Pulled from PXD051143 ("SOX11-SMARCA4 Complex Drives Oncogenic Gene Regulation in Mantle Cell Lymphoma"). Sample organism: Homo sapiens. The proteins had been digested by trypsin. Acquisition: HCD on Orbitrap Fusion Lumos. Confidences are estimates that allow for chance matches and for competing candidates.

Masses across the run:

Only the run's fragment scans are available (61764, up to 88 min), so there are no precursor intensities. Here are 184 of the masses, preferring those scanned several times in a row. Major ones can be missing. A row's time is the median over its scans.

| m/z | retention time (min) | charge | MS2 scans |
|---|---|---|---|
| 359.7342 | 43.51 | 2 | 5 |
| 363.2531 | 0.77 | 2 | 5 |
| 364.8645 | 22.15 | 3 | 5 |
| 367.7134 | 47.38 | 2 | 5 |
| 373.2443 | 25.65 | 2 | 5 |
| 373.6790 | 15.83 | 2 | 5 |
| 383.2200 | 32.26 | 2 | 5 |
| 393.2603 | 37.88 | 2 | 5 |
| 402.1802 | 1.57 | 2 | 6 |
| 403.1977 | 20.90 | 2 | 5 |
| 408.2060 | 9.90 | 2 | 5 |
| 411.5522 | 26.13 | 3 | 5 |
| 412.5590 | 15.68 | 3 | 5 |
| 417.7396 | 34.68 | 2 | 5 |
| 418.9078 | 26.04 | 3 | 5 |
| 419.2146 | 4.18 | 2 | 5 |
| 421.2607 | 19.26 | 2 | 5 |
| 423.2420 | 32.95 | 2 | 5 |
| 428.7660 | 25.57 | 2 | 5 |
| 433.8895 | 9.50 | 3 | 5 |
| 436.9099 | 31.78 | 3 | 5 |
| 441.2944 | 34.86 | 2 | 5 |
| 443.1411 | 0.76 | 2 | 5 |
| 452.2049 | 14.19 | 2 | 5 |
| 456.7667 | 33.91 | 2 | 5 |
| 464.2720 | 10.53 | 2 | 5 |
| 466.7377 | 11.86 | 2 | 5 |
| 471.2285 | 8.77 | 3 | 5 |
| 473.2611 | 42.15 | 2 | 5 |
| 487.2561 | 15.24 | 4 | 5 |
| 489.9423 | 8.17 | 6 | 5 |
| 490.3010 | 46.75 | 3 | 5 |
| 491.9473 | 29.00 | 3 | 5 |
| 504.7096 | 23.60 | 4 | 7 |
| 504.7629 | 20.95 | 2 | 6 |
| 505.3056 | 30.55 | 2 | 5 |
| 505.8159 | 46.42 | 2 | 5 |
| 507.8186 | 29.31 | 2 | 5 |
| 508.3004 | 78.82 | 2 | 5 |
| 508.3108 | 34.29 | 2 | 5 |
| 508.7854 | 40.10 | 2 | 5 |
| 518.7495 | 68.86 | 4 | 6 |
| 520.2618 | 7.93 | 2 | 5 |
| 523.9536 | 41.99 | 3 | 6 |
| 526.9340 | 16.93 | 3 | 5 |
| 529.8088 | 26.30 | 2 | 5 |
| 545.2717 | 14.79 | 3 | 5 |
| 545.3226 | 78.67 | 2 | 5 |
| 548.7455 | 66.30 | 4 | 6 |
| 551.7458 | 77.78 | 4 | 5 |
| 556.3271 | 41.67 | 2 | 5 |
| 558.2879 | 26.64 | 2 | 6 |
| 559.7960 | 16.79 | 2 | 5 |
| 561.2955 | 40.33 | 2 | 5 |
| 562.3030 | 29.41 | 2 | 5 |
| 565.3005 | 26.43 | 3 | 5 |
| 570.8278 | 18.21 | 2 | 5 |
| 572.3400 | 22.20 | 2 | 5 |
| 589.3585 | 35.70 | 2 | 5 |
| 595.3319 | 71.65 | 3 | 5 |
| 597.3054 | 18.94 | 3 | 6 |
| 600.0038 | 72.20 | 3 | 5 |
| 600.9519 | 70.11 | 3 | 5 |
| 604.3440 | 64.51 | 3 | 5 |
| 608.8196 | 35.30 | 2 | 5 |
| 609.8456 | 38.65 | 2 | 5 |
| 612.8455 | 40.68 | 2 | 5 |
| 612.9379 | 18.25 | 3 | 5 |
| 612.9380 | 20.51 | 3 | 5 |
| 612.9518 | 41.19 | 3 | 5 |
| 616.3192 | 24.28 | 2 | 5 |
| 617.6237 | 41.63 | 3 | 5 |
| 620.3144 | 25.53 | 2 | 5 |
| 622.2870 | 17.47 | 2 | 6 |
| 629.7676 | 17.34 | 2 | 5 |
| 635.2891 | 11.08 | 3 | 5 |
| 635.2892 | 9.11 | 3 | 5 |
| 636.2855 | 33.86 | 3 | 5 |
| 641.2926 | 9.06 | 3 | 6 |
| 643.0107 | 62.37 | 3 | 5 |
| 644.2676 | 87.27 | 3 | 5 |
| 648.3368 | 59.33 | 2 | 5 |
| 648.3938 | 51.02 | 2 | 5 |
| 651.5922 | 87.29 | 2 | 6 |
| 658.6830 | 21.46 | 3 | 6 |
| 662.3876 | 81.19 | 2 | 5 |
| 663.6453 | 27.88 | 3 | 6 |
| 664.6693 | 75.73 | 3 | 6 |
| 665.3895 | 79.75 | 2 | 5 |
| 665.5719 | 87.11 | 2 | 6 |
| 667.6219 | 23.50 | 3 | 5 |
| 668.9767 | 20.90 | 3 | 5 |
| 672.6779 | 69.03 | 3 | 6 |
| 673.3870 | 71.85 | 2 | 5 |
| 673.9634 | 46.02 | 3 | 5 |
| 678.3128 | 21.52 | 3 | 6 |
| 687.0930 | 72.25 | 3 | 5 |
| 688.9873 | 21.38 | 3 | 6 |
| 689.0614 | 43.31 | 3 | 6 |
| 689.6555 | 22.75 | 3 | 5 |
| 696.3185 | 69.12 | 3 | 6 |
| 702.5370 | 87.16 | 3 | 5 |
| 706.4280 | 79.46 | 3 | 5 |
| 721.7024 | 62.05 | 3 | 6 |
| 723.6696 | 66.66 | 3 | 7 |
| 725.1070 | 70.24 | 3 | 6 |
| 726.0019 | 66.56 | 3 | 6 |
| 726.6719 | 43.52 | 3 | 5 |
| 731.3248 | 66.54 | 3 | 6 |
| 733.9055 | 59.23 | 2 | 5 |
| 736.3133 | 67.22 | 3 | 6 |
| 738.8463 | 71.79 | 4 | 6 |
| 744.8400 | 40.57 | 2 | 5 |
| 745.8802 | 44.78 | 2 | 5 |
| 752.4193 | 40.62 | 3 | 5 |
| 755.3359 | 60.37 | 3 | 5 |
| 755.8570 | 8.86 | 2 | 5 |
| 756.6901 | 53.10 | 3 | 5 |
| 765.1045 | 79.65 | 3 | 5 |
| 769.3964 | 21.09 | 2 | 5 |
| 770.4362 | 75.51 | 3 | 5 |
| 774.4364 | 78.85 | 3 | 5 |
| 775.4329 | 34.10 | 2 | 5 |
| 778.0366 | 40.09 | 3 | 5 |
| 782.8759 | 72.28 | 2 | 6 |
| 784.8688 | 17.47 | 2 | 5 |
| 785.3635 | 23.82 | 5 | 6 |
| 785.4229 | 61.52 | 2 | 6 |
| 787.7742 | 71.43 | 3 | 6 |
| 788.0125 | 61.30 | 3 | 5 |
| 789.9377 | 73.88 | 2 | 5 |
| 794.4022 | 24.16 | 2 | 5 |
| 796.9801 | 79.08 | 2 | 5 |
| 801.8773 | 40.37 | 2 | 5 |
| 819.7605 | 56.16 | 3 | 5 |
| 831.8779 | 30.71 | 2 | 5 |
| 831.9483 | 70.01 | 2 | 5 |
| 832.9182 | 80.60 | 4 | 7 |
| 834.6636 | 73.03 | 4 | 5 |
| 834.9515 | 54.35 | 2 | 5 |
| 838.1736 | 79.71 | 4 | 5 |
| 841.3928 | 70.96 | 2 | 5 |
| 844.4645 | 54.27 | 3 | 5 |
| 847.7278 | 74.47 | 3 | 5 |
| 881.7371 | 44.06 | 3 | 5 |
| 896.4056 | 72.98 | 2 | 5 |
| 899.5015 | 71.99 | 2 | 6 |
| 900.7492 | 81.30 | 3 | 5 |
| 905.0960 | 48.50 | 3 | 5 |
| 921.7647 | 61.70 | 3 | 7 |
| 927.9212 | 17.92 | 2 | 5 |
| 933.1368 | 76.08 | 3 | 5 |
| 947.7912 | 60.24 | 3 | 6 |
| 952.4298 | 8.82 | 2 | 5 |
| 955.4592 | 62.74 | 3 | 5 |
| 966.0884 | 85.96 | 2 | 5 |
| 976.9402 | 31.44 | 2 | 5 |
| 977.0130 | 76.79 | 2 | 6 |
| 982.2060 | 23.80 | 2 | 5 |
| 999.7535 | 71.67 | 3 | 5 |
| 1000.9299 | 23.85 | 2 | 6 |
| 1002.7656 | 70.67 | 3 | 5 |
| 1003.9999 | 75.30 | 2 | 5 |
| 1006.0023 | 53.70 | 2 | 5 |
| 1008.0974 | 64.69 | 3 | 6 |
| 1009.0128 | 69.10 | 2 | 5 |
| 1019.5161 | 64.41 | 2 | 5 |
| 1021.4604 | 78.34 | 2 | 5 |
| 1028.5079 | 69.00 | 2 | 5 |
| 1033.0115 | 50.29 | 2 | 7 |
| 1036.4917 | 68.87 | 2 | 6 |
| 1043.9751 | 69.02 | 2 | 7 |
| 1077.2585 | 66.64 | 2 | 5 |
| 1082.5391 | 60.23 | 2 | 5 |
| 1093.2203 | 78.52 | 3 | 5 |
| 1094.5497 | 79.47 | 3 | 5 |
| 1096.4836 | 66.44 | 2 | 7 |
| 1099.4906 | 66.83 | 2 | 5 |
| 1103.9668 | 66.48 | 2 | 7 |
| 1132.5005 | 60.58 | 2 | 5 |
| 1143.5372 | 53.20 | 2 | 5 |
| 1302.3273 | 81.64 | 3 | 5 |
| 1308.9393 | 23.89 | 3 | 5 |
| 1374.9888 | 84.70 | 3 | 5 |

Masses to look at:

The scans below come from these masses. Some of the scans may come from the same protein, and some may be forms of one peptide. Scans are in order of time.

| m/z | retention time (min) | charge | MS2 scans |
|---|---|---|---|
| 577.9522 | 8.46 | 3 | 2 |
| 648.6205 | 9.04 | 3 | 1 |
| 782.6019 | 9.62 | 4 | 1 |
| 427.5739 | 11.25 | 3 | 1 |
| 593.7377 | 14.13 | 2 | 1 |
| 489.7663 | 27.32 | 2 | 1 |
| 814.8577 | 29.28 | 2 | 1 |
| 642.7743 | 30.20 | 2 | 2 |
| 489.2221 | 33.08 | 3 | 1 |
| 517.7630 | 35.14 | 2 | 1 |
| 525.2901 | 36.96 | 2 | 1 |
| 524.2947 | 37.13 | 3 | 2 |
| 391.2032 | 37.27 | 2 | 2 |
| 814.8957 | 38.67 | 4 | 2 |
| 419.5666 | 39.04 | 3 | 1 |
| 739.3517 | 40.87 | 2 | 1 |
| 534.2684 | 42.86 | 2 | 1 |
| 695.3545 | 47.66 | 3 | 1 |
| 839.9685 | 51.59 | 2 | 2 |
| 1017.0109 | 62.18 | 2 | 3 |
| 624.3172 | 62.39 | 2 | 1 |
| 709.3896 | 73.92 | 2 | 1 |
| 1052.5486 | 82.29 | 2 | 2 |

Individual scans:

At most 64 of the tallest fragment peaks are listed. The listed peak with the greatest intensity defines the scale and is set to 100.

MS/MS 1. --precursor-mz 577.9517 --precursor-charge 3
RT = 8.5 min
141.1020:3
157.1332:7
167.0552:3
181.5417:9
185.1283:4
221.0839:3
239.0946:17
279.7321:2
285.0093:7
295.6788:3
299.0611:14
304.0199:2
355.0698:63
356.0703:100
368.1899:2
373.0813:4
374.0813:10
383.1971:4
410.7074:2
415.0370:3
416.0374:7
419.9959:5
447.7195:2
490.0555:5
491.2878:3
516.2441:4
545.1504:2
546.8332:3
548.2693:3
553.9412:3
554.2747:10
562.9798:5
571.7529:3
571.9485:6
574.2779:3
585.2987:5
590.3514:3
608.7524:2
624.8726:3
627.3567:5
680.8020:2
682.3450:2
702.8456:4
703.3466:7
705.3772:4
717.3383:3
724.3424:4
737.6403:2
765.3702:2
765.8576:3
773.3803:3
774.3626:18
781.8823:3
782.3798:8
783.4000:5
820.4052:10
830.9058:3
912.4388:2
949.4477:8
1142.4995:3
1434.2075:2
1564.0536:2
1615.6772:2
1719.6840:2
Peak annotations: a2 = 157.1332 | b2 = 185.1283 | y5^2 = 295.6788 | b7-H2O^2 = 383.1971 | y7^2 = 410.7074 | b8-H2O^2 = 447.7195 | y4 = 491.2878 | y14^3 = 554.2747 | b10^2 = 571.7529 | precursor-H2O^3 = 571.9485 | y10^2 = 574.2779 | b5 = 585.2987 | y5 = 590.3514 | y6 = 705.3772 | y13^2 = 774.3626 | b7 = 783.4000 | y7 = 820.4052 | y14^2 = 830.9058 | b8 = 912.4388 | y8 = 949.4477 | b10 = 1142.4995
Proposed sequence: ALERDPTEDDVESKK
P(correct): 99%

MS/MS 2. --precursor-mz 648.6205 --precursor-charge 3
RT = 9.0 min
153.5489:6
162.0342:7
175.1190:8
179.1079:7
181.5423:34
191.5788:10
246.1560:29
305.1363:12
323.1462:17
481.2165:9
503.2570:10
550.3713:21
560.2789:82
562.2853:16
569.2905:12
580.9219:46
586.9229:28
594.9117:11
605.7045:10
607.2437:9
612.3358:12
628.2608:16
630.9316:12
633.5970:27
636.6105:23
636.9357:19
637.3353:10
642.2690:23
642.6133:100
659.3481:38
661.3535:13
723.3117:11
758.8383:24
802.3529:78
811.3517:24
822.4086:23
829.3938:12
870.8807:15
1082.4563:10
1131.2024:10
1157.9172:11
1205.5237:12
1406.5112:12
Peak annotations: none made
Proposed sequence: unknown

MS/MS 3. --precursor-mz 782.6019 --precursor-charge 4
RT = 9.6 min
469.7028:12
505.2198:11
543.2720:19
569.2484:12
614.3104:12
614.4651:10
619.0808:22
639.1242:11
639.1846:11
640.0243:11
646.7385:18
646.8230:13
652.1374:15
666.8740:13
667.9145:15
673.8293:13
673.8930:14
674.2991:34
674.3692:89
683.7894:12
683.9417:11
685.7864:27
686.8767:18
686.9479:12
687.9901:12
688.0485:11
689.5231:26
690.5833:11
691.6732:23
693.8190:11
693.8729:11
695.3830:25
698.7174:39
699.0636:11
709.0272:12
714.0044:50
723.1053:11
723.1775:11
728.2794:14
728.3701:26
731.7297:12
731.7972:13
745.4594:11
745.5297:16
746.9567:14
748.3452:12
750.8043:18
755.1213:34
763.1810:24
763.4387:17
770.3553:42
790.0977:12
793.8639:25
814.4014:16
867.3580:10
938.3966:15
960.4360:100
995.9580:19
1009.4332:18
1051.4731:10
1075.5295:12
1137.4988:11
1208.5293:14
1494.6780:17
Peak annotations: b10^2 = 469.7028 | b11^2 = 505.2198 | y4 = 543.2720 | b12^2 = 569.2484 | y5 = 614.3104 | b9 = 867.3580 | b10 = 938.3966 | y18^2 = 960.4360 | y19^2 = 995.9580 | b11 = 1009.4332 | y20-NH3^2 = 1051.4731 | b12 = 1137.4988 | b13 = 1208.5293 | y14 = 1494.6780
Proposed sequence: AGQPHSSSDAAQAPAEQPHSSSDAAQAPC(cam)PR(me)
P(correct): 40%

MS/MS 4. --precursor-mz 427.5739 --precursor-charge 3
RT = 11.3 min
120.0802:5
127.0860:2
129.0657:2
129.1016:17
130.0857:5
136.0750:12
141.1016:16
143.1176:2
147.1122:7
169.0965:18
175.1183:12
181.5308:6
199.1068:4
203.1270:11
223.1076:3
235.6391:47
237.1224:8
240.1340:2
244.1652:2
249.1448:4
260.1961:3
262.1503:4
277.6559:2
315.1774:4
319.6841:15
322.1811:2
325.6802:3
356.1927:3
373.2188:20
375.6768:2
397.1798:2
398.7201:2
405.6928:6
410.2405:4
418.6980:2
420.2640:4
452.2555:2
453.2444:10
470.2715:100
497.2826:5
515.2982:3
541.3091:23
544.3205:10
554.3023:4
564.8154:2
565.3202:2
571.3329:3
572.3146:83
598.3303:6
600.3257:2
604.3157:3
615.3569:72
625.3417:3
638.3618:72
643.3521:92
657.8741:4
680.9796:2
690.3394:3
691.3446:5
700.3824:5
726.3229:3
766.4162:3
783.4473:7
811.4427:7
Peak annotations: GA internal = 129.0657 | AP-CO internal = 141.1016 | AP internal = 169.0965 | y1 = 175.1183 | PT internal = 199.1068 | y4^2 = 235.6391 | APA internal = 240.1340 | b5-H2O^2 = 249.1448 | y5-H2O^2 = 262.1503 | b6-H2O^2 = 277.6559 | b3 = 315.1774 | y6^2 = 319.6841 | b7^2 = 322.1811 | y3-NH3 = 356.1927 | y3 = 373.2188 | y4-NH3 = 453.2444 | y4 = 470.2715 | b5-H2O = 497.2826 | b5 = 515.2982 | y5 = 541.3091 | a6 = 544.3205 | b6-H2O = 554.3023 | b6 = 572.3146 | a7 = 615.3569 | b7-H2O = 625.3417 | y6 = 638.3618 | b7 = 643.3521 | y8 = 766.4162 | a9 = 783.4473 | b9 = 811.4427
Proposed sequence: RGTLSGAPAPPTR
P(correct): 99%

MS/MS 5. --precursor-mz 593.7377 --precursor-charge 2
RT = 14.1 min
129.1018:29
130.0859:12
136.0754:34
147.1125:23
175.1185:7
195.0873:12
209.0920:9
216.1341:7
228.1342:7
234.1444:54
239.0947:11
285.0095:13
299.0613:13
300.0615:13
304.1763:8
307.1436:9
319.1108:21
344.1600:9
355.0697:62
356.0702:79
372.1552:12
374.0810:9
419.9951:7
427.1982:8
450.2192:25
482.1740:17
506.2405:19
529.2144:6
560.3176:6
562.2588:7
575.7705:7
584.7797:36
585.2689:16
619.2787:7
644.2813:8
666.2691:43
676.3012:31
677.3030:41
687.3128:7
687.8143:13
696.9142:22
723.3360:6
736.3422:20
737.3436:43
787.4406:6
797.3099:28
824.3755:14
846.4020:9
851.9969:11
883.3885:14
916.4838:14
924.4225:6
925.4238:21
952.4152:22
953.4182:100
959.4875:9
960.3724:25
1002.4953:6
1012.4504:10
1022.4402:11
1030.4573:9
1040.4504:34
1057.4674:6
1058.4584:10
Peak annotations: y1-H2O = 129.1018 | y1-NH3 = 130.0859 | immonium Y = 136.0754 | y1 = 147.1125 | b2-H2O = 209.0920 | y2 = 307.1436 | b3-H2O = 372.1552 | y4 = 506.2405 | y8^2 = 529.2144 | y5 = 666.2691 | y6 = 797.3099 | y7 = 960.3724
Proposed sequence: EPYMC(cam)AQC(cam)K
P(correct): 99%

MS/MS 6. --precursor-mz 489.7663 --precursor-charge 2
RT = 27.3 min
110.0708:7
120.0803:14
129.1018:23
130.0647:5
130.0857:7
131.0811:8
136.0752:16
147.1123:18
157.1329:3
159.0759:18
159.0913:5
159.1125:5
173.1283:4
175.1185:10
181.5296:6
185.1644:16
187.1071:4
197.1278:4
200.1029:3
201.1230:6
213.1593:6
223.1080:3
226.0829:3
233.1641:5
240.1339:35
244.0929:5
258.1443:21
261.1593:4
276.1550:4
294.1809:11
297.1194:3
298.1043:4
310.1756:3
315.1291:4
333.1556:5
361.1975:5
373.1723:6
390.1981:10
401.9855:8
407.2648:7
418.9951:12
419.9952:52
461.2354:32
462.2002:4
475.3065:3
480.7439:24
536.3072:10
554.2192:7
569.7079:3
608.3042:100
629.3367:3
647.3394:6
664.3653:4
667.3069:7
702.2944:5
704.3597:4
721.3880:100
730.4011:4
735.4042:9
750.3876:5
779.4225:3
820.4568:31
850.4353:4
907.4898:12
Peak annotations: immonium F = 120.0803 | y1-H2O = 129.1018 | y1-NH3 = 130.0857 | a2 = 131.0811 | y1 = 147.1123 | b2 = 159.0759 | SV-CO internal = 159.1125 | VL-CO internal = 185.1644 | SV internal = 187.1071 | VL internal = 213.1593 | NE-H2O internal = 226.0829 | LF-CO internal = 233.1641 | b3-H2O = 240.1339 | NE internal = 244.0929 | b3 = 258.1443 | LF internal = 261.1593 | y2 = 276.1550 | ANE-H2O internal = 297.1194 | ANE internal = 315.1291 | FAN internal = 333.1556 | y6^2 = 361.1975 | y3-NH3 = 373.1723 | y3 = 390.1981 | y4 = 461.2354 | FANE internal = 462.2002 | y5 = 608.3042 | y6-NH3 = 704.3597 | y6 = 721.3880 | y7 = 820.4568 | y8 = 907.4898
Proposed sequence: ASVLFANEK
P(correct): 99%

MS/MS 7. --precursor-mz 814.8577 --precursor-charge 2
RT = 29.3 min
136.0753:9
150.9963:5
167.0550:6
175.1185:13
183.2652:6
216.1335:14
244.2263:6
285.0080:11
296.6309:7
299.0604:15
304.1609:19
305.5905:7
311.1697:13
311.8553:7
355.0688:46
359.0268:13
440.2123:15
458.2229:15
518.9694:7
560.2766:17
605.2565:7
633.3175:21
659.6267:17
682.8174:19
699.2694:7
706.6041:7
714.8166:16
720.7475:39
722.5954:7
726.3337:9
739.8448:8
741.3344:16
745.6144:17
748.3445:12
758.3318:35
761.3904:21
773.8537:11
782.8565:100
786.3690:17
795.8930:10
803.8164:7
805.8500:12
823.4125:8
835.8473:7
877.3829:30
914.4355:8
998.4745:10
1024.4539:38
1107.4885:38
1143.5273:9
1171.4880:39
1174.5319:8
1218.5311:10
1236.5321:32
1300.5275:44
Peak annotations: y1 = 175.1185 | y2 = 304.1609 | b3-H2O = 311.1697 | b4-H2O = 440.2123 | b4 = 458.2229 | b5 = 605.2565 | y5 = 633.3175 | y11-CH4SO^2 = 682.8174 | y11^2 = 714.8166 | y12-CH4SO^2 = 726.3337 | y6 = 748.3445 | y12^2 = 758.3318 | precursor-CH4SO^2 = 782.8565 | precursor-H2O^2 = 805.8500 | y7 = 877.3829 | y8 = 1024.4539 | y9-CH4SO = 1107.4885 | y9 = 1171.4880 | y10-CH4SO = 1236.5321 | y10 = 1300.5275
Proposed sequence: (ac)-ASKEM(ox)FEDTVEER
P(correct): 99%

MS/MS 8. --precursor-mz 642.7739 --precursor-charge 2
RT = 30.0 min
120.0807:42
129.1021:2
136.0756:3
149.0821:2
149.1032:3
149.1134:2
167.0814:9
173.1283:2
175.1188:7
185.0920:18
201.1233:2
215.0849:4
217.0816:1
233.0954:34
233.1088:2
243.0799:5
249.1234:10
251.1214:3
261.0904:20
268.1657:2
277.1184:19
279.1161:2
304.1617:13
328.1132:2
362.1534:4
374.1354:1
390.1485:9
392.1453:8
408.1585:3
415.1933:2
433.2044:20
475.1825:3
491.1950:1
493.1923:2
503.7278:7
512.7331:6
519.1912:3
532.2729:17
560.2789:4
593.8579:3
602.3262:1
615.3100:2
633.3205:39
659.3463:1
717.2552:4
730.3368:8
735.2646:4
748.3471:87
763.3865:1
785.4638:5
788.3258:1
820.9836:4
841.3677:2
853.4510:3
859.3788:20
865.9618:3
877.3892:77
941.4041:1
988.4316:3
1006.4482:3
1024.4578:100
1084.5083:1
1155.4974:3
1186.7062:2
Relative to scan 7, this peptide measures about 344.17 Da lighter. Recurring here: scan 7's y1, y2, y5, y6, y7 and y8. Shifted by that mass: scan 7's b5 to 261.0904 (b2 here).
Peak annotations: immonium F = 120.0807 | TV-CO internal = 173.1283 | y1 = 175.1188 | TV internal = 201.1233 | DT internal = 217.0816 | a2 = 233.0954 | b2-H2O = 243.0799 | FE-CO internal = 249.1234 | MF-CO internal = 251.1214 | b2 = 261.0904 | FE internal = 277.1184 | MF internal = 279.1161 | y2 = 304.1617 | FED-H2O internal = 374.1354 | b3-H2O = 390.1485 | FED internal = 392.1453 | b3 = 408.1585 | y3-H2O = 415.1933 | y3 = 433.2044 | FEDT internal = 493.1923 | y8-H2O^2 = 503.7278 | y8^2 = 512.7331 | b4-H2O = 519.1912 | y4 = 532.2729 | y5-H2O = 615.3100 | y5 = 633.3205 | y6-H2O = 730.3368 | b6-H2O = 735.2646 | y6 = 748.3471 | y7-H2O = 859.3788 | y7 = 877.3892 | y8-H2O = 1006.4482 | y8 = 1024.4578 | y9 = 1155.4974
Proposed sequence: EMFEDTVEER
P(correct): 99%

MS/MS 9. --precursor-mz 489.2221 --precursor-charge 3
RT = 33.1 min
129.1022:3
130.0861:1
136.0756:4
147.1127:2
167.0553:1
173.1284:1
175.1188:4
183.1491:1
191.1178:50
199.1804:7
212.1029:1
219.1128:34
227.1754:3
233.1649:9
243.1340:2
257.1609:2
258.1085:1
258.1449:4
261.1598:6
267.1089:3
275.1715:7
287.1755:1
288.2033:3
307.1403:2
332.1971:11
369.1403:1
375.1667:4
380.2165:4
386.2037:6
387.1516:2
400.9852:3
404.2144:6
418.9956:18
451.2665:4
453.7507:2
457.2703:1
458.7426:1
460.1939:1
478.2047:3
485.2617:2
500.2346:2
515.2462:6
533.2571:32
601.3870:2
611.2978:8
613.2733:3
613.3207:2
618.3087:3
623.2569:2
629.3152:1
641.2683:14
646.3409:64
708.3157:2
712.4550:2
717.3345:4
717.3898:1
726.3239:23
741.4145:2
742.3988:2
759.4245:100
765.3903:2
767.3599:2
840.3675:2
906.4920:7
Peak annotations: immonium Y = 136.0756 | y1 = 175.1188 | b2 = 267.1089 | y2 = 288.2033 | y3 = 451.2665 | b4-H2O = 460.1939 | b4 = 478.2047 | y4 = 611.2978 | a5 = 613.2733 | b5-H2O = 623.2569 | b5 = 641.2683 | y5-H2O = 708.3157 | y5 = 726.3239
Proposed sequence: EHPNYVDC(cam)YLR
P(correct): 90%

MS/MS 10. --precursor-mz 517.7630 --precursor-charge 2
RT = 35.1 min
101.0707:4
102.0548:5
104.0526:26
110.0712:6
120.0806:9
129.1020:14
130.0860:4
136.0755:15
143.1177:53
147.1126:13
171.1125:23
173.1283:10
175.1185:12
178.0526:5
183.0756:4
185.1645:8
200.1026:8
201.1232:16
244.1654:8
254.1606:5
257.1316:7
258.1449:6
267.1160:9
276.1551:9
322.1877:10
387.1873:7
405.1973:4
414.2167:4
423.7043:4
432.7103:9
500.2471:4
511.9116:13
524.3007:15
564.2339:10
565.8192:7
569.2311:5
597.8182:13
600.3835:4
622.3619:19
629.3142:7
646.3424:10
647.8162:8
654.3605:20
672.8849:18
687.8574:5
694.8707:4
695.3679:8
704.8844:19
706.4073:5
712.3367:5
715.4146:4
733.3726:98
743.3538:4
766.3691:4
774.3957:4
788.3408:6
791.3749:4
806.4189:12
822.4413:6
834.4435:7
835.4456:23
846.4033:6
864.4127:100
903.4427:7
Peak annotations: immonium Q = 101.0707 | immonium E = 102.0548 | immonium M = 104.0526 | y1-H2O = 129.1020 | y1-NH3 = 130.0860 | a2 = 143.1177 | y1 = 147.1126 | b2 = 171.1125 | y2-H2O = 258.1449 | y2 = 276.1551 | y3-H2O = 387.1873 | y3 = 405.1973 | y7-H2O^2 = 423.7043 | y7^2 = 432.7103 | y5-NH3 = 629.3142 | y5 = 646.3424 | y6 = 733.3726 | y7-H2O = 846.4033 | y7 = 864.4127
Proposed sequence: GLMSQLEEK
P(correct): 99%

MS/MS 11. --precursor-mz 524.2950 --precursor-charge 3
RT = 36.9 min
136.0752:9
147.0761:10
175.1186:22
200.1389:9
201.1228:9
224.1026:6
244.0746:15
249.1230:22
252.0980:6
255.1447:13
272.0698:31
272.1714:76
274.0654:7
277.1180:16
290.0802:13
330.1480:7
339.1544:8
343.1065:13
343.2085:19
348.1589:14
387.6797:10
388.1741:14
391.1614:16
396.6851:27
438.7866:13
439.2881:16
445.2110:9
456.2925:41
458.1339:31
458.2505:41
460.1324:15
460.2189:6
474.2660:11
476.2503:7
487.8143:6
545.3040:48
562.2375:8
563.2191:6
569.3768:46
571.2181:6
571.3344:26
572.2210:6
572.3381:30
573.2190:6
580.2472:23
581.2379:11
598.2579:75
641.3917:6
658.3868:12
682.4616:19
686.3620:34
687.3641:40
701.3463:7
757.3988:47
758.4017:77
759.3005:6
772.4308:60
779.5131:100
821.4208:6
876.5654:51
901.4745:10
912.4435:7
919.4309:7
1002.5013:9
Peak annotations: y1 = 175.1186 | y2-NH3 = 255.1447 | y2 = 272.1714 | b7-H2O^2 = 339.1544 | y3 = 343.2085 | b7^2 = 348.1589 | b8-H2O^2 = 387.6797 | b8-NH3^2 = 388.1741 | b8^2 = 396.6851 | y8^2 = 438.7866 | b9^2 = 445.2110 | y4 = 456.2925 | y5 = 569.3768 | b6-H2O = 580.2472 | b6 = 598.2579 | y6 = 682.4616 | y7 = 779.5131 | y8 = 876.5654 | b10 = 1002.5013
Proposed sequence: QHSSTGPPPLLLAPR
P(correct): 99%

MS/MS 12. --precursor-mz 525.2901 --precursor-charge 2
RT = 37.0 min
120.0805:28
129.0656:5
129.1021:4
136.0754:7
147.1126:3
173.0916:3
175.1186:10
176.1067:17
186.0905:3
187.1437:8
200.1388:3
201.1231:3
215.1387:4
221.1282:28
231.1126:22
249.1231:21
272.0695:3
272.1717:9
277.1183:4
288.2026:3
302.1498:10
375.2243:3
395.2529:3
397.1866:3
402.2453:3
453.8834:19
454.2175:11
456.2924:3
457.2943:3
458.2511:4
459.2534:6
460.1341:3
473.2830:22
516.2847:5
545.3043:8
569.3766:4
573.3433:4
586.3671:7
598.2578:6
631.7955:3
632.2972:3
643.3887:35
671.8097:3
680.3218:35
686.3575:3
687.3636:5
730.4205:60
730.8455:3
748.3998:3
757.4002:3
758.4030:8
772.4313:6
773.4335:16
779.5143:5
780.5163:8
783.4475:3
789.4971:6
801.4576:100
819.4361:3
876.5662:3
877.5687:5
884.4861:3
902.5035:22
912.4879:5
Peak annotations: immonium F = 120.0805 | TA internal = 173.0916 | y1 = 175.1186 | a2 = 221.1282 | b2-H2O = 231.1126 | b2 = 249.1231 | y2 = 288.2026 | b3-H2O = 302.1498 | y3 = 402.2453 | y4 = 473.2830 | precursor-H2O^2 = 516.2847 | y5 = 586.3671 | y6 = 643.3887 | y7 = 730.4205 | y8-H2O = 783.4475 | y8 = 801.4576 | y9-H2O = 884.4861 | y9 = 902.5035
Proposed sequence: FTASGIANLR
P(correct): 99%
Probably co-isolated: QHSSTGPPPLLLAPR, charge 3, m/z 524.29; its peaks: y2 = 272.1717 | y4 = 456.2924 | y5 = 569.3766 | b6 = 598.2578 | y7 = 779.5143 | y8 = 876.5662

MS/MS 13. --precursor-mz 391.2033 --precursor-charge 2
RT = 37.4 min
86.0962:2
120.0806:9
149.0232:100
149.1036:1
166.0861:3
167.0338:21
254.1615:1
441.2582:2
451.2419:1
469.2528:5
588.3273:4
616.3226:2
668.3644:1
Peak annotations: none made
Proposed sequence: unassigned

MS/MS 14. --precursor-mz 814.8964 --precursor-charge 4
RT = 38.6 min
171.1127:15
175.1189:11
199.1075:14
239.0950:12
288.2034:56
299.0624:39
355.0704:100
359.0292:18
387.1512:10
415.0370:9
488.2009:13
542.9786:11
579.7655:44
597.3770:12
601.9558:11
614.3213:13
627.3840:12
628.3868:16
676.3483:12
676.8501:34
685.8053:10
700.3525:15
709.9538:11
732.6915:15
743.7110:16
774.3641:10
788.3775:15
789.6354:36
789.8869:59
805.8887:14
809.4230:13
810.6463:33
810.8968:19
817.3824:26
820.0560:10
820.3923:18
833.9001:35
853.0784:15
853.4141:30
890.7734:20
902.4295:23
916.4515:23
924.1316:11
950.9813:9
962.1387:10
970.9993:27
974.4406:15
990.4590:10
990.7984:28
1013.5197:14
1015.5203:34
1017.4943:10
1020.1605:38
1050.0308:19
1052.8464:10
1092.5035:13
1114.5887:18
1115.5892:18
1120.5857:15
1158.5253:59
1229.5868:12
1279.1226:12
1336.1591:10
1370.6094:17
Peak annotations: a2 = 171.1127 | y1 = 175.1189 | b2 = 199.1075 | y2 = 288.2034 | PSSD internal = 387.1512 | b5 = 488.2009 | y10^2 = 579.7655 | y16^3 = 601.9558 | y5 = 614.3213 | y12^2 = 685.8053 | b7 = 700.3525 | y6 = 788.3775 | y28^4 = 789.6354 | y28^4 M+1 = 789.8869 | precursor-NH3^4 = 810.6463 | precursor-NH3^4 M+1 = 810.8968 | y21^3 = 820.0560 | y21^3 M+1 = 820.3923 | y15^2 = 833.9001 | y22^3 = 853.0784 | y22^3 M+1 = 853.4141 | y23^3 = 890.7734 | y16^2 = 902.4295 | y25^3 = 962.1387 | y8 = 974.4406 | b27^3 = 990.4590 | b27^3 M+1 = 990.7984 | y27^3 = 1020.1605 | b19^2 = 1050.0308 | y10 = 1158.5253 | y21^2 = 1229.5868 | y22^2 = 1279.1226 | y12 = 1370.6094
Proposed sequence: TPSSDVLVFDYTKHPAKPDPSGEC(pam)NPDLR
P(correct): 90%

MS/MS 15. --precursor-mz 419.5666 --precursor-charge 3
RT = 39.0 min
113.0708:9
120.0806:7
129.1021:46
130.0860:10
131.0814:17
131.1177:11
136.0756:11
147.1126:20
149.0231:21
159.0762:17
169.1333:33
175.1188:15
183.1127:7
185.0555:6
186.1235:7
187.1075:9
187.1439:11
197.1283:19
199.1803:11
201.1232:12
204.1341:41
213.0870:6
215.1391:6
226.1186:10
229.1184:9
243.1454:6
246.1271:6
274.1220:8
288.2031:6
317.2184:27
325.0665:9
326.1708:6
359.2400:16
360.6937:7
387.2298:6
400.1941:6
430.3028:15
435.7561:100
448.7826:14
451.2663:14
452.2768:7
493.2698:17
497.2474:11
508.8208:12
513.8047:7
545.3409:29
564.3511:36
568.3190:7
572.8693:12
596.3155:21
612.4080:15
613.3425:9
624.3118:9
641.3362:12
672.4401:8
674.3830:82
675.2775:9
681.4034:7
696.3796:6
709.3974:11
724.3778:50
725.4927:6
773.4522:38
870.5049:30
Peak annotations: a2 = 131.0814 | b2 = 159.0762 | y1 = 175.1188 | y2 = 288.2031 | LDP internal = 326.1708 | y3 = 359.2400 | y6^2 = 387.2298 | y7^2 = 435.7561 | y8^2 = 493.2698 | y4 = 545.3409 | y5 = 674.3830 | y6 = 773.4522 | y7 = 870.5049
Proposed sequence: GTLDPVEK(cm)ALR
P(correct): 75%

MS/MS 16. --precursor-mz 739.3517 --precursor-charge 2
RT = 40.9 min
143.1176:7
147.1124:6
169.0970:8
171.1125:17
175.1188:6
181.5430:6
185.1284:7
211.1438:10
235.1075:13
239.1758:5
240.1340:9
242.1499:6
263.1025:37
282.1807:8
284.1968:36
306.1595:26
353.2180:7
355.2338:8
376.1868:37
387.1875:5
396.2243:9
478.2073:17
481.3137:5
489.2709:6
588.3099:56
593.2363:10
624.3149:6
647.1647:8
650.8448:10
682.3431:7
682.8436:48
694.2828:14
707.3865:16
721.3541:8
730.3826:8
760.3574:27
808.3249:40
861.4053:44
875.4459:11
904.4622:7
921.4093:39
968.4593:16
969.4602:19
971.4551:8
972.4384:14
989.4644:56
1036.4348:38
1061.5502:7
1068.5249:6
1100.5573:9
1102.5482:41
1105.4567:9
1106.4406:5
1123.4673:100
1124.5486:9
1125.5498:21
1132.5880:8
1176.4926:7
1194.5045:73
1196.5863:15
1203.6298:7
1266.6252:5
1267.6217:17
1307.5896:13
Peak annotations: a2 = 143.1176 | b2 = 171.1125 | y1 = 175.1188 | b3 = 284.1968 | y2 = 306.1595 | b4 = 355.2338 | LASD internal = 387.1875 | y4 = 478.2073 | y5 = 593.2363 | y6 = 694.2828 | y7 = 808.3249 | y8 = 921.4093 | y9 = 1036.4348 | y10-H2O = 1105.4567 | y10-NH3 = 1106.4406 | y10 = 1123.4673 | y11-H2O = 1176.4926 | y11 = 1194.5045 | y12 = 1307.5896
Proposed sequence: GLLASDLNTDGDMR
P(correct): 99%
Probably co-isolated: DFIIQTGDPTGTGR, charge 2, m/z 739.37; its peaks: b2 = 263.1025 | b3 = 376.1868 | b4 = 489.2709 | y6 = 588.3099 | y8 = 760.3574 | y9 = 861.4053 | y10 = 989.4644 | y11 = 1102.5482

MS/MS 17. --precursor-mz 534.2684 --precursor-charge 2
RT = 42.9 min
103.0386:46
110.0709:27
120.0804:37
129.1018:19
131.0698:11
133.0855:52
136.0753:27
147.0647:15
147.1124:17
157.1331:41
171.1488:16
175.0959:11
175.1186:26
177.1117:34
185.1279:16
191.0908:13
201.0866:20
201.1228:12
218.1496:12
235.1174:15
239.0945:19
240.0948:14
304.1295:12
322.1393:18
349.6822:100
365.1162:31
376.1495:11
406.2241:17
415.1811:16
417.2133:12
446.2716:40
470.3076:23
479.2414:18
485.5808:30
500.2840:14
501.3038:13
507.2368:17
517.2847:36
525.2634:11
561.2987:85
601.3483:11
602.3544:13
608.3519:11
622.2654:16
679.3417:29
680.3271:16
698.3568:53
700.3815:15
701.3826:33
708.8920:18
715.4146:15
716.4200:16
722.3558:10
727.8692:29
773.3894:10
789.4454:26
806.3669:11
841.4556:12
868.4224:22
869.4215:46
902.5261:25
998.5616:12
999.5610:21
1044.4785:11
Peak annotations: immonium H = 110.0709 | y1 = 175.1186 | y6^2 = 349.6822 | y7^2 = 406.2241 | y4 = 446.2716 | a4 = 479.2414 | b4 = 507.2368 | precursor-H2O^2 = 525.2634 | y5 = 561.2987 | b5 = 622.2654 | y6 = 698.3568
Proposed sequence: C(pyrocam)LLHDSIAR
P(correct): 75%

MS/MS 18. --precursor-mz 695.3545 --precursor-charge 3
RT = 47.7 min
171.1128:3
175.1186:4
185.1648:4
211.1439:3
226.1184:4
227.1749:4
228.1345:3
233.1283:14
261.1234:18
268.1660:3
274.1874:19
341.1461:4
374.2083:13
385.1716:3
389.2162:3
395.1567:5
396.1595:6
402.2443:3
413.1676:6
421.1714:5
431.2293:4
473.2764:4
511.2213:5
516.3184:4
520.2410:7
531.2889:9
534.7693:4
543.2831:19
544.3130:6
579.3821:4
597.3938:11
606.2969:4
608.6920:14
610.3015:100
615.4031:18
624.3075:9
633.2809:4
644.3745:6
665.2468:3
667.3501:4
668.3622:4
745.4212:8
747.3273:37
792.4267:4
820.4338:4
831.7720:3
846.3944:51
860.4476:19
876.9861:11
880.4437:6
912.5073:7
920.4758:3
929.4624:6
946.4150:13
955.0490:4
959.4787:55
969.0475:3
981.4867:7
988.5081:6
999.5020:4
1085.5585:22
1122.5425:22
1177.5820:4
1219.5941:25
Peak annotations: y1 = 175.1186 | b2 = 226.1184 | y3 = 402.2443 | y4 = 531.2889 | y9-NH3^2 = 534.7693 | y9^2 = 543.2831 | y5 = 644.3745 | b6 = 668.3622 | y6 = 745.4212 | y7 = 860.4476 | b8-H2O = 880.4437 | b9-H2O = 981.4867 | y8 = 988.5081 | b9 = 999.5020 | y9 = 1085.5585
Proposed sequence: QPETVLTETPQDTIELNR
P(correct): 99%

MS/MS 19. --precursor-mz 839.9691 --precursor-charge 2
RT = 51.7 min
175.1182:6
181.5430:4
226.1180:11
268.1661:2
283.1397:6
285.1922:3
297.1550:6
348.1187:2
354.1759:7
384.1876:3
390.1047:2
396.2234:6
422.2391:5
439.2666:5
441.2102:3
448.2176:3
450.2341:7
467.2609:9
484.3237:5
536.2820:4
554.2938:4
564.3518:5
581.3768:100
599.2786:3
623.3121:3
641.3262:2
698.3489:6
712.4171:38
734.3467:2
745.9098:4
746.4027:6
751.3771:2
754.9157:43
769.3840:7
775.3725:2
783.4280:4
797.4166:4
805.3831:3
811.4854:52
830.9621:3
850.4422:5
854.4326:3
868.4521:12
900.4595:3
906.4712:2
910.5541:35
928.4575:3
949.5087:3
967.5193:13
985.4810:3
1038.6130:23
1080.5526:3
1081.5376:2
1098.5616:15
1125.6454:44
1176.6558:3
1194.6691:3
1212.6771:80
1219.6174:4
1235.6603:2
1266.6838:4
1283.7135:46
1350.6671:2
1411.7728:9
Peak annotations: y1 = 175.1182 | PQ internal = 226.1180 | b3 = 268.1661 | GPQ internal = 283.1397 | PQA internal = 297.1550 | GPQA internal = 354.1759 | PQAS internal = 384.1876 | b4 = 396.2234 | a5 = 439.2666 | b5-NH3 = 450.2341 | b5 = 467.2609 | y4 = 484.3237 | b6-H2O = 536.2820 | b6 = 554.2938 | y5-NH3 = 564.3518 | y5 = 581.3768 | PQASSQ internal = 599.2786 | b7-H2O = 623.3121 | b7 = 641.3262 | y6 = 712.4171 | y14-H2O^2 = 745.9098 | y14-NH3^2 = 746.4027 | b8-H2O = 751.3771 | y14^2 = 754.9157 | b8 = 769.3840 | y15^2 = 783.4280 | y7 = 811.4854 | precursor-H2O^2 = 830.9621 | b9-H2O = 850.4422 | b9 = 868.4521 | y8 = 910.5541 | b10-H2O = 949.5087 | b10 = 967.5193 | y9 = 1038.6130 | b11-H2O = 1080.5526 | b11-NH3 = 1081.5376 | b11 = 1098.5616 | y10 = 1125.6454 | y11-H2O = 1194.6691 | y11 = 1212.6771 | y12-NH3 = 1266.6838 | y12 = 1283.7135 | y13 = 1411.7728
Proposed sequence: LGPQASSQVVMPPLVR
P(correct): 99%

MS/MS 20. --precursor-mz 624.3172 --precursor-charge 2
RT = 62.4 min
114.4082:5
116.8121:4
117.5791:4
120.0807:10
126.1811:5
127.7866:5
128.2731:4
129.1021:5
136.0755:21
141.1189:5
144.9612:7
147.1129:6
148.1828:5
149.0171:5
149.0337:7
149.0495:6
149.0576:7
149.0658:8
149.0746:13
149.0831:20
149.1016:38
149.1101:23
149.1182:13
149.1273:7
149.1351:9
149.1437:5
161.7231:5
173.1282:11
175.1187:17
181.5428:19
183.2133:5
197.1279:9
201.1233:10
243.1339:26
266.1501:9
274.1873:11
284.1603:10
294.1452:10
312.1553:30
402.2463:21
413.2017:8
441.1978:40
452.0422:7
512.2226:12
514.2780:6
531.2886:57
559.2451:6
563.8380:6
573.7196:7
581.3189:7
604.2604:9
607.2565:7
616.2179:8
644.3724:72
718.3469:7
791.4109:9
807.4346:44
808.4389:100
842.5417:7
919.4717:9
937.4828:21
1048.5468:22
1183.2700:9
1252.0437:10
Peak annotations: immonium Y = 136.0755 | y1 = 175.1187 | y2 = 274.1873 | a3 = 284.1603 | b3-H2O = 294.1452 | b3 = 312.1553 | y3 = 402.2463 | a4 = 413.2017 | b4 = 441.1978 | y4 = 531.2886 | b5 = 604.2604 | y5 = 644.3724 | y6 = 807.4346
Proposed sequence: (pyro)-QSLEYLEQVR
P(correct): 99%

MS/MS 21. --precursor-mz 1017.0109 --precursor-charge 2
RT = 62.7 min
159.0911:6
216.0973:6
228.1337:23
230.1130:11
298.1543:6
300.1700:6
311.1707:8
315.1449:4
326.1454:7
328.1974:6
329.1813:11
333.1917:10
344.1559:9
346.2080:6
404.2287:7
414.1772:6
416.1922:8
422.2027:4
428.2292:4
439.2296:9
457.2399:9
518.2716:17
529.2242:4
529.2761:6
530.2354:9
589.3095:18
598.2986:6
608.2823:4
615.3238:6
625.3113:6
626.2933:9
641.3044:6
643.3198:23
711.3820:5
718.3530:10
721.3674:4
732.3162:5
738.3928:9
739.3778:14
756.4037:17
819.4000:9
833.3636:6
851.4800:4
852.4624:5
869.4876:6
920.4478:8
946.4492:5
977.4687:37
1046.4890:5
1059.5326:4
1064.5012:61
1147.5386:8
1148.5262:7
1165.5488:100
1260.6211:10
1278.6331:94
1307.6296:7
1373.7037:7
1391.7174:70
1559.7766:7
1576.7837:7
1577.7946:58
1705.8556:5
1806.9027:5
Peak annotations: none made
Proposed sequence: unknown
Seems to contain ions of: INTQWLLTSGTTEANAWK, charge 2, m/z 1017.52; its peaks: b2 = 228.1337 | b3 = 329.1813 | y2 = 333.1917 | y3 = 404.2287 | b4 = 457.2399 | y4 = 518.2716 | y5 = 589.3095 | b5 = 643.3198 | y6 = 718.3530 | b6 = 756.4037 | y7 = 819.4000 | b7 = 869.4876 | y8 = 920.4478 | y9 = 977.4687 | y10 = 1064.5012 | y11 = 1165.5488 | y12 = 1278.6331 | y13 = 1391.7174 | y14 = 1577.7946 | y15 = 1705.8556 | y16 = 1806.9027

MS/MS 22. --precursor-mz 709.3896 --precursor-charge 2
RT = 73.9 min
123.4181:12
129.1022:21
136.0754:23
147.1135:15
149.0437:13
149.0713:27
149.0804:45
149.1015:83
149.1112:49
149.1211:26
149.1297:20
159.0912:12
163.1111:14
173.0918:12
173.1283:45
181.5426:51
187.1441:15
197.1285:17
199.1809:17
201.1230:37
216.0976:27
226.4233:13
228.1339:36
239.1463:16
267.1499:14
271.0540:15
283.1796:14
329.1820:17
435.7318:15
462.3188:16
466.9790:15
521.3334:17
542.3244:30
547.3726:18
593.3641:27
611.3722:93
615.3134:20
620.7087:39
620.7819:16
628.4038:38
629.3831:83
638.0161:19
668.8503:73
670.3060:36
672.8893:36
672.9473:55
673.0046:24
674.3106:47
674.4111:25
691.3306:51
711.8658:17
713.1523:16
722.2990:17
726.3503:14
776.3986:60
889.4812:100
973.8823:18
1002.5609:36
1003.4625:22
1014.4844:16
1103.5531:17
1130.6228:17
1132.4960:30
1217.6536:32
Peak annotations: y1-H2O = 129.1022 | y1 = 147.1135 | a2 = 173.1283 | b2 = 201.1230 | y6 = 776.3986 | y7 = 889.4812 | y8 = 1002.5609 | y9 = 1130.6228 | y10 = 1217.6536
Proposed sequence: SLSQILMEQLQK
P(correct): 99%

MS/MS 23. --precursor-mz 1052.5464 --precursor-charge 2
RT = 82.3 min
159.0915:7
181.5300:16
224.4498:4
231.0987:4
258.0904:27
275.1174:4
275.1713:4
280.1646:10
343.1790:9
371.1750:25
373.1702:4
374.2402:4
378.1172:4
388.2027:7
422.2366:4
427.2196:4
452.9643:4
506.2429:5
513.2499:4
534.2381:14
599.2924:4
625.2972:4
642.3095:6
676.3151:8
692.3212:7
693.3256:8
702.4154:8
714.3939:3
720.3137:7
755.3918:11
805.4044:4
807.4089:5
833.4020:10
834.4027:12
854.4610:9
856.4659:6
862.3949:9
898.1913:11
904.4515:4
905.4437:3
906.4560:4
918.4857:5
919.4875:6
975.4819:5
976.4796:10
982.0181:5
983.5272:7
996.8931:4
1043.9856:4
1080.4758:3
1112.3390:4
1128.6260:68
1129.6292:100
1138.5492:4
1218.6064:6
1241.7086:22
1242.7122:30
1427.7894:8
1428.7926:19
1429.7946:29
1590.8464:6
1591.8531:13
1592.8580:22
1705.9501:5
Peak annotations: immonium W = 159.0915 | y2 = 275.1713 | PC(cam)I internal = 371.1750 | y3 = 374.2402 | PLTD internal = 427.2196 | b5 = 513.2499 | PC(cam)IY internal = 534.2381 | PLTDSQ internal = 642.3095 | b6 = 676.3151 | y6 = 702.4154 | y12^2 = 714.3939 | PC(cam)IYW internal = 720.3137 | PC(cam)IYWL internal = 833.4020 | a7 = 834.4027 | b7 = 862.3949 | y8 = 918.4857 | y8 M+1 = 919.4875 | b8 = 975.4819 | b8 M+1 = 976.4796 | y10 = 1128.6260 | y10 M+1 = 1129.6292 | y11 = 1241.7086 | y11 M+1 = 1242.7122 | y12 = 1427.7894 | y12 M+1 = 1428.7926 | y12 M+2 = 1429.7946 | y13 = 1590.8464 | y13 M+1 = 1591.8531 | y13 M+2 = 1592.8580
Proposed sequence: AAPC(cam)IYWLPLTDSQIVQK isolated at M+1
P(correct): 55%
Other possibilities: AAPC(cam)IYWLPLTDSQ(deam)IVQK (5%)

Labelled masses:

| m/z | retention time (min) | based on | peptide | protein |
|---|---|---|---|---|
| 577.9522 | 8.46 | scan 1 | ALERDPTEDDVESKK | GATAD2A |
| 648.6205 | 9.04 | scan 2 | no label | - |
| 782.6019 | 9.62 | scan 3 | AGQPHSSSDAAQAPAEQPHSSSDAAQAPC(cam)PR(me) (only a guess) | MPG, if the peptide is right |
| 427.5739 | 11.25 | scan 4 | RGTLSGAPAPPTR | KIFC1 |
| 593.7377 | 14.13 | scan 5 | EPYMC(cam)AQC(cam)K | GATAD2A |
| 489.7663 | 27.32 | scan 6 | ASVLFANEK | CDC27 |
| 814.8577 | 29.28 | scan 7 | (ac)-ASKEM(ox)FEDTVEER | RBBP7 |
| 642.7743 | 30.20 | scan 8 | EMFEDTVEER | RBBP7 |
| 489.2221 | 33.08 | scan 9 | EHPNYVDC(cam)YLR | CTR9 |
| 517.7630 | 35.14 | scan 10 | GLMSQLEEK | KIFC1 |
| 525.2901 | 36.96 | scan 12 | FTASGIANLR | KANSL1 |
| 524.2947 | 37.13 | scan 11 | QHSSTGPPPLLLAPR | GATAD2A |
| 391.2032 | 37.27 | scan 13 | no label | - |
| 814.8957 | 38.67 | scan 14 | TPSSDVLVFDYTKHPAKPDPSGEC(pam)NPDLR | RBBP7 |
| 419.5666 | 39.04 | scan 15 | GTLDPVEK(cm)ALR (uncertain) | HSPA8, if the peptide is right |
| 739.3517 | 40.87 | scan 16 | GLLASDLNTDGDMR | GATAD2A |
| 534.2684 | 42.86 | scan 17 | C(pyrocam)LLHDSIAR (uncertain) | GTF3C4, if the peptide is right |
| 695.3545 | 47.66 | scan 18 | QPETVLTETPQDTIELNR | CDC27 |
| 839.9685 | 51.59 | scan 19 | LGPQASSQVVMPPLVR | GATAD2A |
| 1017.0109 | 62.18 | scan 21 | no label | - |
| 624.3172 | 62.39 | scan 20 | (pyro)-QSLEYLEQVR | GTPBP4 |
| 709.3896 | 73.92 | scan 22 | SLSQILMEQLQK | ICE2 |
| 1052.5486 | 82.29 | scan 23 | AAPC(cam)IYWLPLTDSQIVQK isolated at M+1 (uncertain) | ACIN1, if the peptide is right |

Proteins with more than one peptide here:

- Scans 1, 5, 11, 16 and 19: 5 peptides of Transcriptional repressor p66-alpha (GATAD2A, Q86YP4). These scans cover residues 14-28, 34-47, 234-249, 259-273 and 413-421 of its 633 residues.
- Scans 4 and 10: 2 peptides of Kinesin-like protein KIFC1 (KIFC1, Q9BW19). These scans cover residues 243-251 and 357-369 of its 673 residues.
- Scans 6 and 18: 2 peptides of Cell division cycle protein 27 homolog (CDC27, P30260). These scans cover residues 197-214 and 710-718 of its 824 residues.
- Scans 7, 8 and 14: 3 peptides of Histone-binding protein RBBP7 (RBBP7, Q16576). These scans cover residues 2-14 and 143-171 of its 425 residues.